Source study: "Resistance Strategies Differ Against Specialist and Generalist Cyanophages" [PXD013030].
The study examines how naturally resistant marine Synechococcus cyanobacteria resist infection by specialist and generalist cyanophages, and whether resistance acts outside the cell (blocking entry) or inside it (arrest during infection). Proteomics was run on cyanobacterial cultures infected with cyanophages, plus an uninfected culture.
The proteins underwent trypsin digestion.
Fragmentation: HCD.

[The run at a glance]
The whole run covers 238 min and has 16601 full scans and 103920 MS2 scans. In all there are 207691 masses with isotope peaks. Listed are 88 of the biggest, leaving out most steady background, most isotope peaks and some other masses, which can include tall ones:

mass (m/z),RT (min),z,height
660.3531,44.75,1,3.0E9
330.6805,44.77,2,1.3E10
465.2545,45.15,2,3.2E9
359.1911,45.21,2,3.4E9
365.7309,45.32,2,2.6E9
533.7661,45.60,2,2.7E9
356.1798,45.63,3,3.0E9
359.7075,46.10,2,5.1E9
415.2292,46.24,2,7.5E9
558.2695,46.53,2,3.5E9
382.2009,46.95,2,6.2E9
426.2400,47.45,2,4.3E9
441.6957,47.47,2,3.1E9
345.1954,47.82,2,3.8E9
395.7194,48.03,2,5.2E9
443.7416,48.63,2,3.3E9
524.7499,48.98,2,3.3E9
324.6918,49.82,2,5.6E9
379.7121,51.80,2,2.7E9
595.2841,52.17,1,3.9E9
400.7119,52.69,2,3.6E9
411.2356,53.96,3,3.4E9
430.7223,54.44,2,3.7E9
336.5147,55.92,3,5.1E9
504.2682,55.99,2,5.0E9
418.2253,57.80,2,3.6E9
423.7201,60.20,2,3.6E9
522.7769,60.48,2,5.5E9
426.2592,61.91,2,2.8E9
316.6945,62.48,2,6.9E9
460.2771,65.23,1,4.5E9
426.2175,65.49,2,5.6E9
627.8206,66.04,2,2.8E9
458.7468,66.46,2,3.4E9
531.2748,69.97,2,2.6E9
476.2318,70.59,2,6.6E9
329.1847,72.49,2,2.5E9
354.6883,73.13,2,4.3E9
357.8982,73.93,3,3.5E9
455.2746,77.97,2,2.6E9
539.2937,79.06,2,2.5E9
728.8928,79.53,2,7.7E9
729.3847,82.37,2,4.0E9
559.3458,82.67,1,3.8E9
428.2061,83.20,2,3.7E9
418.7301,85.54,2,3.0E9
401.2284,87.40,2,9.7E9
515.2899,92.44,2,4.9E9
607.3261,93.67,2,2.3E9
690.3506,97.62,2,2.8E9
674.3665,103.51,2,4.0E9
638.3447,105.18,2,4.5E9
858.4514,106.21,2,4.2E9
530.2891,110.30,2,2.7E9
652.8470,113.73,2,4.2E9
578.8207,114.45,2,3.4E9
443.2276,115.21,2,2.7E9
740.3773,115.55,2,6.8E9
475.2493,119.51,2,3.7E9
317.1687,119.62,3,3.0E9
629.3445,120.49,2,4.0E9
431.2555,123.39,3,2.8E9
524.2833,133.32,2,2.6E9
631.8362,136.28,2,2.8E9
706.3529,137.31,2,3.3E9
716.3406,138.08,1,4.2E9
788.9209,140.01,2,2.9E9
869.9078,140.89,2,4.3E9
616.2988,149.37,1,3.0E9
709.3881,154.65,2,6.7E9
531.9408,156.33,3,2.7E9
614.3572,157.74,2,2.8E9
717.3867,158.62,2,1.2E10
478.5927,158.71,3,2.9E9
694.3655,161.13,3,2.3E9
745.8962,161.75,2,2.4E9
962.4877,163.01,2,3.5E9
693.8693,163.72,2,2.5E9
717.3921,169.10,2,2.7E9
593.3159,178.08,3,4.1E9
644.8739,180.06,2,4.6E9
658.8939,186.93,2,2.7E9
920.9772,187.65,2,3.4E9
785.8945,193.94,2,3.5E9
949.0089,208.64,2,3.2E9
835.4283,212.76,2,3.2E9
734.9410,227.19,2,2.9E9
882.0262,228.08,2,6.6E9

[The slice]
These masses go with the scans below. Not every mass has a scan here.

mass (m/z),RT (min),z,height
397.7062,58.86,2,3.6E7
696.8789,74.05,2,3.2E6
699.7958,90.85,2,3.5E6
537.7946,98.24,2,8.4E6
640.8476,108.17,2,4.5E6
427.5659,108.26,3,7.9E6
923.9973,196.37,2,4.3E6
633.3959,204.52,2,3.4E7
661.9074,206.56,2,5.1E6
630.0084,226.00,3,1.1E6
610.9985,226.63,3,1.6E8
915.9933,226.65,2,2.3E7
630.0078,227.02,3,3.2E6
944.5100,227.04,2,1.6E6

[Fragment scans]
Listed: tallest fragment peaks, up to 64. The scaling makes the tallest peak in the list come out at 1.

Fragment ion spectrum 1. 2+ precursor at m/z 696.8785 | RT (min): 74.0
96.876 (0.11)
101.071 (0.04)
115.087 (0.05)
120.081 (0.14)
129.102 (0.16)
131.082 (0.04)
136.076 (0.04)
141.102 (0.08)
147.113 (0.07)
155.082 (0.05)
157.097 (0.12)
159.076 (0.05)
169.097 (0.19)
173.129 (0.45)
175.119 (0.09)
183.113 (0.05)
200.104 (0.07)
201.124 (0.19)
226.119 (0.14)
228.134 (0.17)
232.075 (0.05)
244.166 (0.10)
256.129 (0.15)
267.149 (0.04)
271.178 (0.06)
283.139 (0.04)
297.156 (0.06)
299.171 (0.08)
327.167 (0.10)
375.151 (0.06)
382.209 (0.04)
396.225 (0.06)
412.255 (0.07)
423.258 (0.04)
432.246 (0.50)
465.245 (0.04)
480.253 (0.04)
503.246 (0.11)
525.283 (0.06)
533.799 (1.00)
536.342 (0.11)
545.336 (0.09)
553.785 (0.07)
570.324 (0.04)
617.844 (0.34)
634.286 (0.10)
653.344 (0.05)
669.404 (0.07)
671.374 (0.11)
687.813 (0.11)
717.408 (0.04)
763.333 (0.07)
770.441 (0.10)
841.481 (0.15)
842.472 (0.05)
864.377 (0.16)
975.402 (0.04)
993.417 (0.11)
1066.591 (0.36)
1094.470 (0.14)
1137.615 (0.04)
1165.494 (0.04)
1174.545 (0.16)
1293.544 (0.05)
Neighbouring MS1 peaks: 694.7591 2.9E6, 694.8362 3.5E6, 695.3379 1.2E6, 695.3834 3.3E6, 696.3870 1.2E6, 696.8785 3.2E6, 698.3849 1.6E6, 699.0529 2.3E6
Likeliest peptide: SAPAPQAVTSAPAPK (confidence 0.99)
Ions assigned: y1 (147.113), y2 (244.166), y4 (412.255), y6 (570.324), y7 (671.374), y8 (770.441), y9 (841.481), y11 (1066.591), y11^2 (533.799), y13^2 (617.844), b2 (159.076), b3 (256.129), b4 (327.167), y1-H2O (129.102), y11-NH3^2 (525.283), a2 (131.082), a3 (228.134), a4 (299.171), internal APQ (297.156), internal PQAV (396.225), internal PAPQA (465.245), immonium Q (101.071)

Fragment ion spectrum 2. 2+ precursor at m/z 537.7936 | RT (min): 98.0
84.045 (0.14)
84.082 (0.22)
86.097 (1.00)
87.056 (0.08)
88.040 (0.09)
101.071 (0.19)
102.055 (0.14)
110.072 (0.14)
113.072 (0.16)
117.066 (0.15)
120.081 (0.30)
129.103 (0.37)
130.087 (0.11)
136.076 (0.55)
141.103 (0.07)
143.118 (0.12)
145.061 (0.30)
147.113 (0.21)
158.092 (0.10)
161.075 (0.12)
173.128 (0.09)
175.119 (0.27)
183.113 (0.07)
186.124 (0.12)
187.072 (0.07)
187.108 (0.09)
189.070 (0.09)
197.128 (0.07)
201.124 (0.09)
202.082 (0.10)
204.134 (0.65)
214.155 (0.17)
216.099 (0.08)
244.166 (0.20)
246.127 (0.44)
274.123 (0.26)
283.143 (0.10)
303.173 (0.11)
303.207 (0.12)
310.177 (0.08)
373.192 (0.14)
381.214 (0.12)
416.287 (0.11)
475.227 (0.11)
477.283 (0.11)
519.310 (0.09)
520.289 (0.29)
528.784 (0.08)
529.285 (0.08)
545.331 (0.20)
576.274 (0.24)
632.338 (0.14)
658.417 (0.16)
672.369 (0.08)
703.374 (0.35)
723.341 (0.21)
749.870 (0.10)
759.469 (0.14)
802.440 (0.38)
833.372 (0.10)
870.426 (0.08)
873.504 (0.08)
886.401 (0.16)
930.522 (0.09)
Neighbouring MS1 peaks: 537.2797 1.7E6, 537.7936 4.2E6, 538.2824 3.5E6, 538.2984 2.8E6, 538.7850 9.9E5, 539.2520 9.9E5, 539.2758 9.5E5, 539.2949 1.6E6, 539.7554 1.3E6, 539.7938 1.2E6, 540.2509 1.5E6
Likeliest peptide: SGGNTLELVGK (confidence 0.99)
Ions assigned: y1 (147.113), y2 (204.134), y4 (416.287), y5 (545.331), y6 (658.417), y7 (759.469), y8 (873.504), y9 (930.522), b2 (145.061), b3 (202.082), y1-H2O (129.103), y1-NH3 (130.087), y2-H2O (186.124), y2-NH3 (187.108), a2 (117.066), parent-H2O^2 (528.784), parent-NH3^2 (529.285), immonium E-H2O (84.045), immonium K-NH3 (84.082), immonium L/I (86.097), immonium N (87.056), immonium E (102.055)

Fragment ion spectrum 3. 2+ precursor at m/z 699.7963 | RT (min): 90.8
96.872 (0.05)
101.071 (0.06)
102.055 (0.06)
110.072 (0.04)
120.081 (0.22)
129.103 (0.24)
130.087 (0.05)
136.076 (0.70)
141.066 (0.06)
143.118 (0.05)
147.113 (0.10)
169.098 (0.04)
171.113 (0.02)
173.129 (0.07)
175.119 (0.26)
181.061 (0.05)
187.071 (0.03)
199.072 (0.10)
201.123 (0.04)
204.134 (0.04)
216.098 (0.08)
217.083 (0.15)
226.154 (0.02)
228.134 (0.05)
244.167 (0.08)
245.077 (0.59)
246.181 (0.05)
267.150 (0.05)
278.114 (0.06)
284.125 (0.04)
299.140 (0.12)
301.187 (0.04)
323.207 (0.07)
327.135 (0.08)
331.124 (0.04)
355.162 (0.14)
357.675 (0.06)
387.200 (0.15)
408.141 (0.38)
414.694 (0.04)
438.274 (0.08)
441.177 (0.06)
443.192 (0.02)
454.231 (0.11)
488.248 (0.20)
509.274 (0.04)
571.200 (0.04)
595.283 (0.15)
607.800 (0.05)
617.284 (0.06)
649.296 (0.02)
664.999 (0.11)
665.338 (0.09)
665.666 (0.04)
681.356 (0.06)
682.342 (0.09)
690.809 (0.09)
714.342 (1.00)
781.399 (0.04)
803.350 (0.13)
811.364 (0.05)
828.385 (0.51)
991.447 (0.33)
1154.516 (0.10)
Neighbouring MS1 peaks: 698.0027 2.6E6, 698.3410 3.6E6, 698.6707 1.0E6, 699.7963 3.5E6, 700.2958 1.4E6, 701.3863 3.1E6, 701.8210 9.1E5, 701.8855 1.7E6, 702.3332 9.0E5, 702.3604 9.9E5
Likeliest peptide: DEYYNPETPDR (confidence 0.99)
Ions assigned: y1 (175.119), y3 (387.200), y4 (488.248), y5 (617.284), y6 (714.342), y6^2 (357.675), y7 (828.385), y7^2 (414.694), y8 (991.447), y9 (1154.516), b2 (245.077), b3 (408.141), b4 (571.200), y7-NH3 (811.364), a2 (217.083), internal YN (278.114), internal YY-CO (299.140), internal YY (327.135), internal YYN (441.177), immonium E (102.055), immonium Y (136.076)

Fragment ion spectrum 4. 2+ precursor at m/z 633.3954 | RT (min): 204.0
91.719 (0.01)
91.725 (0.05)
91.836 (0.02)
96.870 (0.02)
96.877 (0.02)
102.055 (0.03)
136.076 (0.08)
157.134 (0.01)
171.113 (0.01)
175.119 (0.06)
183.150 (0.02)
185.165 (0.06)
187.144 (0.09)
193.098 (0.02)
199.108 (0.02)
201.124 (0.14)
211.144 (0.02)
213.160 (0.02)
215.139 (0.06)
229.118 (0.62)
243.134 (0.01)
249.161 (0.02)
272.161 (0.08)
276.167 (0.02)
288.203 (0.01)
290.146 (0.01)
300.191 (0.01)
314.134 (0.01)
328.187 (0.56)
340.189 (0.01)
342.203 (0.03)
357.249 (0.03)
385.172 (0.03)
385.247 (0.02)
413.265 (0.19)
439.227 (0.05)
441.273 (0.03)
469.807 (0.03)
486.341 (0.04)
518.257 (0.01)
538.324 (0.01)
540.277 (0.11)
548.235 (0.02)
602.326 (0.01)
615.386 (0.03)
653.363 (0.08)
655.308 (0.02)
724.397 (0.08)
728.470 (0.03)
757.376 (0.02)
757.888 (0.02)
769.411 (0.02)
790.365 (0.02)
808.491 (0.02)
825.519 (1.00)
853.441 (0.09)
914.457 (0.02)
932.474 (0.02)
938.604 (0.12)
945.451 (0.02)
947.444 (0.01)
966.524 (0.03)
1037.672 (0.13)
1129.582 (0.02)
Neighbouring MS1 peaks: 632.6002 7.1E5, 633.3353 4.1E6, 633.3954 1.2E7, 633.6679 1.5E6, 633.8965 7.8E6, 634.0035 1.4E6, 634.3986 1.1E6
Likeliest peptide: VEVIPLEVVLR (confidence 0.99)
Ions assigned: y1 (175.119), y2 (288.203), y4 (486.341), y5 (615.386), y6 (728.470), y7 (825.519), y7^2 (413.265), y8 (938.604), y8^2 (469.807), y9 (1037.672), b2 (229.118), b3 (328.187), b4 (441.273), b5 (538.324), y7-NH3 (808.491), a2 (201.124), a3 (300.191), internal IP-CO (183.150), internal VI-CO (185.165), internal IP (211.144), internal VI (213.160), internal LE-CO (215.139), internal LE (243.134), internal PLE (340.189), internal EVI (342.203), immonium E (102.055)

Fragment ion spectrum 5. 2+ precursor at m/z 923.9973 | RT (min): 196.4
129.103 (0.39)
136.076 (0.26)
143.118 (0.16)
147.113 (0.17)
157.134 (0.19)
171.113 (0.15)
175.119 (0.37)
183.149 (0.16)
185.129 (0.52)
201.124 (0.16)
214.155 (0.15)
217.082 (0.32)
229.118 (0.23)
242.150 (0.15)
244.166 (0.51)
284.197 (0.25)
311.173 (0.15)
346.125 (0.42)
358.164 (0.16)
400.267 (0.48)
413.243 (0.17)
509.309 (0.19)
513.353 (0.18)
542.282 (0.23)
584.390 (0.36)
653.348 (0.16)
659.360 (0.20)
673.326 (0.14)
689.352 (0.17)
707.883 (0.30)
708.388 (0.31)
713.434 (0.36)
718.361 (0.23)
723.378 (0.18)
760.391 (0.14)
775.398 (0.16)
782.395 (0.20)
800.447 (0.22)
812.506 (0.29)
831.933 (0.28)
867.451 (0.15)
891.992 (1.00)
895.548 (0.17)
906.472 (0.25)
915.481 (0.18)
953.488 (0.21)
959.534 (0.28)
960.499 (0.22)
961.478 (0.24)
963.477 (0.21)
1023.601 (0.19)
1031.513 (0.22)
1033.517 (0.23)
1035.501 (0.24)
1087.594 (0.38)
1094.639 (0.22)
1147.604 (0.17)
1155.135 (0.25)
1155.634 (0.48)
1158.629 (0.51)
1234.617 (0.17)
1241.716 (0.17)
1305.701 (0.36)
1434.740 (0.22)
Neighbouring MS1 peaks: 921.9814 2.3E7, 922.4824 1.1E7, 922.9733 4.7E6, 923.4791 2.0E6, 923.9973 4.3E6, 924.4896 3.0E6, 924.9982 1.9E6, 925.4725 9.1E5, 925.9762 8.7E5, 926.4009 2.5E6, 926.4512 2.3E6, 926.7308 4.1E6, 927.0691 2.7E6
Likeliest peptide: LAVEEFAQM(ox)VEALRPK (confidence 0.90)
Ions assigned: y1 (147.113), y2 (244.166), y3 (400.267), y4 (513.353), y5 (584.390), y6 (713.434), y7 (812.506), y8 (959.534), y9 (1087.594), y10 (1158.629), y11 (1305.701), y11^2 (653.348), y12 (1434.740), y13^2 (782.395), y14^2 (831.933), y15^2 (867.451), b2 (185.129), b3 (284.197), b4 (413.243), b5 (542.282), b6 (689.352), b7 (760.391), y1-H2O (129.103), y9-CH4SO (1023.601), y10-CH4SO (1094.639), a2 (157.134), parent-CH4SO^2 (891.992), parent-NH3^2 (915.481), internal AV-CO (143.118), internal AV (171.113), internal VE-CO (201.124), internal VE (229.118), internal VEE (358.164)

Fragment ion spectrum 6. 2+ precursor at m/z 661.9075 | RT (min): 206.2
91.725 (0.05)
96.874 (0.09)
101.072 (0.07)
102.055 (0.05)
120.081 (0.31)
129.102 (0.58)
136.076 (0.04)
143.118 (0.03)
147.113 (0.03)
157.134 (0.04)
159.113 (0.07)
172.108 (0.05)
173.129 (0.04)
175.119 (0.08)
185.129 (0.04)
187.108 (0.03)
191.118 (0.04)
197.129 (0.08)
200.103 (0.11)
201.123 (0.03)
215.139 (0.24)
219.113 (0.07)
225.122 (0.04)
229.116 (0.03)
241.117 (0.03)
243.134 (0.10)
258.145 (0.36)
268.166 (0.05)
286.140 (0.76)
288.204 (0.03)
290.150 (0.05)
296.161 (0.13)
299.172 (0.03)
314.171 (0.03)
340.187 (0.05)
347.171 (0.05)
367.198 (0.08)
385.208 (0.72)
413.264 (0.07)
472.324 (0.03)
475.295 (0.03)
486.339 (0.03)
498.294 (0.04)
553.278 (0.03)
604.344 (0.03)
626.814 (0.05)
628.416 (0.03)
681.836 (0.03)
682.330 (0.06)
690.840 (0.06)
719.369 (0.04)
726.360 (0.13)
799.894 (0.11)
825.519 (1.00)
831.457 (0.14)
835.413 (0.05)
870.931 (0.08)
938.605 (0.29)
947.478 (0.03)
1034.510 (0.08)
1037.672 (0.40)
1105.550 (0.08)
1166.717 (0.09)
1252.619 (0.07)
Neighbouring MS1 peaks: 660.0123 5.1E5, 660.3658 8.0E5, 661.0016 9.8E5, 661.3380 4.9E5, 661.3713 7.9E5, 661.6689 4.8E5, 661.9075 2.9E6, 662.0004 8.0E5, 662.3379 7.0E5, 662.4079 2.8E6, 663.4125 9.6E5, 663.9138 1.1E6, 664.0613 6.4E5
Against scan 4, the neutral mass is about 57.02 Da heavier. The peaks in common include scan 4's y1, y2, y4, y7, y7^2, y8 and y9. Moved by the same mass: scan 4's b2 to 286.140, b3 to 385.208, b4 to 498.294.
Likeliest peptide: (cam)-VEVIPLEVVLR (confidence 0.70); VE(cam)VIPLEVVLR (confidence 0.05); another sequence or form (confidence 0.25)
Ions assigned, taking the likeliest candidate: y1 (175.119), y2 (288.204), y4 (486.339), y7 (825.519), y7^2 (413.264), y8 (938.605), y9 (1037.672), y10 (1166.717), b2 (286.140), b3 (385.208), b4 (498.294), b3-H2O (367.198), a1 (129.102), a2 (258.145), internal EV-CO (201.123), internal LE-CO (215.139), internal LE-H2O (225.122), internal EV (229.116), internal LE (243.134), internal PLE (340.187), immonium E (102.055)

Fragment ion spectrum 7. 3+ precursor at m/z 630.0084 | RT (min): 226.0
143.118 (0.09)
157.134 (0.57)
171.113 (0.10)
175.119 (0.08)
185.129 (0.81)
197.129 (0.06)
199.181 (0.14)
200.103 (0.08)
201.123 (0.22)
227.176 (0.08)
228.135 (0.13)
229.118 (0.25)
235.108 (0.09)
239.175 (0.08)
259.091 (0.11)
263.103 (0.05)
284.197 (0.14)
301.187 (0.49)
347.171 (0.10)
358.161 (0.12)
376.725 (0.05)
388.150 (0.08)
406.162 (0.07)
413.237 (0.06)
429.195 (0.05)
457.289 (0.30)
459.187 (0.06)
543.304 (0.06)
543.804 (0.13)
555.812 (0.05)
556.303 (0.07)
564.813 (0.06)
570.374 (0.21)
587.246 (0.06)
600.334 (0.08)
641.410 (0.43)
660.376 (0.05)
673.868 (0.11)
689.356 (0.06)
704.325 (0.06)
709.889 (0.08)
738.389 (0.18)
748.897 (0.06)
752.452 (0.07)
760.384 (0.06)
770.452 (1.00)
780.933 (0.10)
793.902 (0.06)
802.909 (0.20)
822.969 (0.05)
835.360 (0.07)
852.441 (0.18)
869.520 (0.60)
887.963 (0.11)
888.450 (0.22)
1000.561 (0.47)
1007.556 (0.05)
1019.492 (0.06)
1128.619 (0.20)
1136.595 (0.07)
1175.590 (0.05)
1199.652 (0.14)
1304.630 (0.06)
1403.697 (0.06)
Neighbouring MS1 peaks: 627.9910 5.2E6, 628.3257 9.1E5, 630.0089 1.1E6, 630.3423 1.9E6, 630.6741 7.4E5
Likeliest peptide: no confident match

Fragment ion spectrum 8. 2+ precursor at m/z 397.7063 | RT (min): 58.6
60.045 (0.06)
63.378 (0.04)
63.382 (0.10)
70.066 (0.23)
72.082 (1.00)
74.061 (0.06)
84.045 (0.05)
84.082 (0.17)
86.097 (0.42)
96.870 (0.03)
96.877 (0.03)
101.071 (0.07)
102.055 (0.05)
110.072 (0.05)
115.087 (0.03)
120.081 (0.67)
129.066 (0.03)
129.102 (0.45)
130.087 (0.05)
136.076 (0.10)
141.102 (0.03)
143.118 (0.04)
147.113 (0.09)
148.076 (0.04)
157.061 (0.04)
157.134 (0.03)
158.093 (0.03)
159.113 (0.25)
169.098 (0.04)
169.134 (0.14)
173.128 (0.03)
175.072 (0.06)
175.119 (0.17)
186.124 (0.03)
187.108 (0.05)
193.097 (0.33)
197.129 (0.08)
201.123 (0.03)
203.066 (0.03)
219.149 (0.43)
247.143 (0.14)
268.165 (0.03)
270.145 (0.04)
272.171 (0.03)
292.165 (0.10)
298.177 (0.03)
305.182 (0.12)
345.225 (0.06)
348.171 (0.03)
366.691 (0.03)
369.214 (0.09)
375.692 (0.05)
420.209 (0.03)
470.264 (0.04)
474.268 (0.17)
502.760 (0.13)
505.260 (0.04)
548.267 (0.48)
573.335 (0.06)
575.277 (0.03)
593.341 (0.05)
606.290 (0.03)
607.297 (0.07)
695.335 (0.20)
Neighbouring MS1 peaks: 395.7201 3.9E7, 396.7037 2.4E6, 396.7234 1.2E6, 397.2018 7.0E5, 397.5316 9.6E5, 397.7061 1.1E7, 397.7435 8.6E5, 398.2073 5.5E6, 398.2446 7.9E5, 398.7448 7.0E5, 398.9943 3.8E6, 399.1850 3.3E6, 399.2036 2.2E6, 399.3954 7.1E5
Likeliest peptide: VFGADGTK (confidence 0.95)
Ions assigned: y1 (147.113), y3 (305.182), y4 (420.209), y6 (548.267), y7 (695.335), y7^2 (348.171), b2 (247.143), y1-H2O (129.102), y1-NH3 (130.087), a2 (219.149), internal GA-CO (101.071), internal GA (129.066), immonium V (72.082), immonium T (74.061), immonium K-NH3 (84.082), immonium F (120.081)

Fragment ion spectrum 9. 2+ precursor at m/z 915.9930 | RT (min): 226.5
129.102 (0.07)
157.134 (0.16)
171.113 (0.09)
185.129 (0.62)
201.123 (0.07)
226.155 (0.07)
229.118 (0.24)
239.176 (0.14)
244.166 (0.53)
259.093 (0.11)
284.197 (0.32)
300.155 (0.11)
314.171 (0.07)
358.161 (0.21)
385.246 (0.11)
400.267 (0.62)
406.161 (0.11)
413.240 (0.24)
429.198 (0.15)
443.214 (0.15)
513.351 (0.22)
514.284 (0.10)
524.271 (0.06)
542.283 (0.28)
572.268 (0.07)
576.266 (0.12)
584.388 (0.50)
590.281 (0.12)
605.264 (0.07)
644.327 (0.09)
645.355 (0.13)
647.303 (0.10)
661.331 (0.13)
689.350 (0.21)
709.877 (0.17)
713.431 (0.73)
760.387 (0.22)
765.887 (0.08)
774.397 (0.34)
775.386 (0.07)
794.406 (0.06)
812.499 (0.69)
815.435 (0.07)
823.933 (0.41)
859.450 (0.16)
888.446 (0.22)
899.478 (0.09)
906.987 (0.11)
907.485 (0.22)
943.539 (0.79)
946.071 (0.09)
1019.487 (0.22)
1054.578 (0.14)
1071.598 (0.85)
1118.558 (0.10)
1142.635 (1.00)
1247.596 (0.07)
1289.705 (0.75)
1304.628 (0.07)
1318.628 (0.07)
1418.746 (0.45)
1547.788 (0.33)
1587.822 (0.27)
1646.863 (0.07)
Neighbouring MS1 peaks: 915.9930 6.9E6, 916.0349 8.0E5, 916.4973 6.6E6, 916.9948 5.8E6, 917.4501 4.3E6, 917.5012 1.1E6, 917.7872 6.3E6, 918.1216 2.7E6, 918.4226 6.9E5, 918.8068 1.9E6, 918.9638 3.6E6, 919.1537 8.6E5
Compared with scan 5, the neutral mass is about 16.01 Da lighter. Recurring here: scan 5's b6, b7, y2, y3, y4, y5, y6 and y7. Shifted by that mass, divided by the ion's charge: that scan's y8 to 943.539, y9 to 1071.598, y10 to 1142.635, y11 to 1289.705, y11^2 to 645.355.
Likeliest peptide: LAVEEFAQMVEALRPK (confidence 0.99)
Ions assigned: y2 (244.166), y3 (400.267), y4 (513.351), y5 (584.388), y6 (713.431), y7 (812.499), y8 (943.539), y9 (1071.598), y10 (1142.635), y11 (1289.705), y11^2 (645.355), y12 (1418.746), y12^2 (709.877), y13 (1547.788), y13^2 (774.397), y14 (1646.863), y14^2 (823.933), y15^2 (859.450), b2 (185.129), b3 (284.197), b4 (413.240), b5 (542.283), b6 (689.350), b7 (760.387), b8 (888.446), b9 (1019.487), b10 (1118.558), b11 (1247.596), b12 (1318.628), b14 (1587.822), b14^2 (794.406), y1-H2O (129.102), y2-H2O (226.155), y9-NH3 (1054.578), y13-NH3^2 (765.887), b5-H2O (524.271), a2 (157.134), a4 (385.246), a5 (514.284), parent-H2O^2 (906.987), parent-NH3^2 (907.485), internal AV (171.113), internal VE-CO (201.123), internal VE (229.118), internal EE (259.093), internal AVE (300.155), internal EAL (314.171), internal VEE (358.161), internal EEF (406.161), internal AVEE (429.198)

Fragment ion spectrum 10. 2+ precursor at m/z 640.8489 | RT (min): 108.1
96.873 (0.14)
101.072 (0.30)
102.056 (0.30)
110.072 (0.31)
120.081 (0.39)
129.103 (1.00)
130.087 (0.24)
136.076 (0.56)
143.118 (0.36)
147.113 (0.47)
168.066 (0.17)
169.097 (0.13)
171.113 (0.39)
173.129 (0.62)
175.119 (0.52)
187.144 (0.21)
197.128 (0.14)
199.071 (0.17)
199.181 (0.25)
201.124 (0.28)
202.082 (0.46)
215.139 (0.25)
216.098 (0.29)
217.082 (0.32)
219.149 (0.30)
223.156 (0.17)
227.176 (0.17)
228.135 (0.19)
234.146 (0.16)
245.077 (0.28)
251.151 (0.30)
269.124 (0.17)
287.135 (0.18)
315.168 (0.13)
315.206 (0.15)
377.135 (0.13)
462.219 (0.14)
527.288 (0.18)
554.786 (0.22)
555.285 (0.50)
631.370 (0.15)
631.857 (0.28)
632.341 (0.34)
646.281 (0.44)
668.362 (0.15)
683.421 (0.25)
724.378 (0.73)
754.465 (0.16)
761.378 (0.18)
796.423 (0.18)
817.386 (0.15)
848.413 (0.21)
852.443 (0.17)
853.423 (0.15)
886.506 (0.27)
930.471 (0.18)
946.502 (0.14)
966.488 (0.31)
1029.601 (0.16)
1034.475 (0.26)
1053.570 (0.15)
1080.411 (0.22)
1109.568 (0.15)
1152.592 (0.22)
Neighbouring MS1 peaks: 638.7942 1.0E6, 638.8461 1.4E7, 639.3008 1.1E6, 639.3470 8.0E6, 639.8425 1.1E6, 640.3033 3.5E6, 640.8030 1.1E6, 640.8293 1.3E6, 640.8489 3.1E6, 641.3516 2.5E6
Likeliest peptide: KGDAIQLSFSSK (confidence 0.99)
Ions assigned: y1 (147.113), y2 (234.146), y5 (555.285), y6 (668.362), y7 (796.423), y11 (1152.592), y1-H2O (129.103), y1-NH3 (130.087), b2-NH3 (169.097), immonium Q (101.072), immonium F (120.081)
Probably mixed in: SNLNQPAAFYR, 2+, precursor 640.83. Ions: y1 (175.119), b2 (202.082), b3 (315.168), y6 (724.378), y7 (852.443), y8 (966.488)

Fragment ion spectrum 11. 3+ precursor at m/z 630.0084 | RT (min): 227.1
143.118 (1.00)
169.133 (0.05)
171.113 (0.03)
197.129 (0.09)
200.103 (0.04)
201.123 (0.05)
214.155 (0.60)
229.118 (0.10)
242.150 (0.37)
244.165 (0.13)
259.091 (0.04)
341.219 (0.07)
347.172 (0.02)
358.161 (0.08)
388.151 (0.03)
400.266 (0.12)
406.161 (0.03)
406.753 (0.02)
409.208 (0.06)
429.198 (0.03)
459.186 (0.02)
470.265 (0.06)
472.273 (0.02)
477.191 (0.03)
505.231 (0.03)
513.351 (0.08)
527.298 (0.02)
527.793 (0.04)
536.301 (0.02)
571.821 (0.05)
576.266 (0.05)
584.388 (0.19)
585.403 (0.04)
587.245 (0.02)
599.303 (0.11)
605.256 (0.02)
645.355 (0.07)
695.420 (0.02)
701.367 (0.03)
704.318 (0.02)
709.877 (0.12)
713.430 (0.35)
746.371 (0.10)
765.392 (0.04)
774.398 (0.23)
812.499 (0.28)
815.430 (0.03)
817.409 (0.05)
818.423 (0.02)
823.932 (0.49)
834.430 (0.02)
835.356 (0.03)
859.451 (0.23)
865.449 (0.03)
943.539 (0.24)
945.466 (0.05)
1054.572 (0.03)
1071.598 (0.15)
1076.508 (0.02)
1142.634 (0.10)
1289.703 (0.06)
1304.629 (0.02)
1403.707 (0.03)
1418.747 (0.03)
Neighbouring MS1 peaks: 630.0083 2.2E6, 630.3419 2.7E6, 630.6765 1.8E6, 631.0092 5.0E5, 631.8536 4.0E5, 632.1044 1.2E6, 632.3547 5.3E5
Compared with scan 9, the neutral mass is about 57.03 Da heavier. Shared peaks include scan 9's y10, y11, y11^2, y12, y12^2, y13^2, y14^2 and y15^2. Shifted by that mass: that scan's b4 to 470.265, b5 to 599.303, b6 to 746.371, b7 to 817.409, b8 to 945.466.
Likeliest peptide: (cam)-LAVEEFAQMVEALRPK (confidence 0.85); another sequence or form (confidence 0.15)
Ions assigned: y2 (244.165), y3 (400.266), y4 (513.351), y5 (584.388), y6 (713.430), y7 (812.499), y7^2 (406.753), y8 (943.539), y8^2 (472.273), y9 (1071.598), y9^2 (536.301), y10 (1142.634), y10^2 (571.821), y11 (1289.703), y11^2 (645.355), y12 (1418.747), y12^2 (709.877), y13^2 (774.398), y14^2 (823.932), y15^2 (859.451), b1 (171.113), b2 (242.150), b3 (341.219), b4 (470.265), b5 (599.303), b6 (746.371), b7 (817.409), b8 (945.466), b9 (1076.508), b11 (1304.629), y6-H2O (695.420), y9-NH3 (1054.572), y9-H2O^2 (527.298), y9-NH3^2 (527.793), y12-NH3^2 (701.367), y13-H2O^2 (765.392), a1 (143.118), a2 (214.155), internal AQ (200.103), internal VE-CO (201.123), internal VE (229.118), internal EE (259.091), internal FAQ (347.172), internal VEE (358.161), internal EEF-H2O (388.151), internal EEF (406.161), internal AVEE (429.198), internal VEEF (505.231)

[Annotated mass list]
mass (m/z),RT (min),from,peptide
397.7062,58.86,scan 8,VFGADGTK
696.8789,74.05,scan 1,SAPAPQAVTSAPAPK
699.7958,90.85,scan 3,DEYYNPETPDR
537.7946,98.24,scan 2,SGGNTLELVGK
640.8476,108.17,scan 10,KGDAIQLSFSSK
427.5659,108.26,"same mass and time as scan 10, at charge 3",KGDAIQLSFSSK
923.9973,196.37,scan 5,LAVEEFAQM(ox)VEALRPK
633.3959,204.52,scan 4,VEVIPLEVVLR
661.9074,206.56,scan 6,(cam)-VEVIPLEVVLR (uncertain)
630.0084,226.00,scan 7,unknown
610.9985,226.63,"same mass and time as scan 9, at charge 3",LAVEEFAQMVEALRPK
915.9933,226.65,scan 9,LAVEEFAQMVEALRPK
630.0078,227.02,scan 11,(cam)-LAVEEFAQMVEALRPK
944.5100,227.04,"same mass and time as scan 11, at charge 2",(cam)-LAVEEFAQMVEALRPK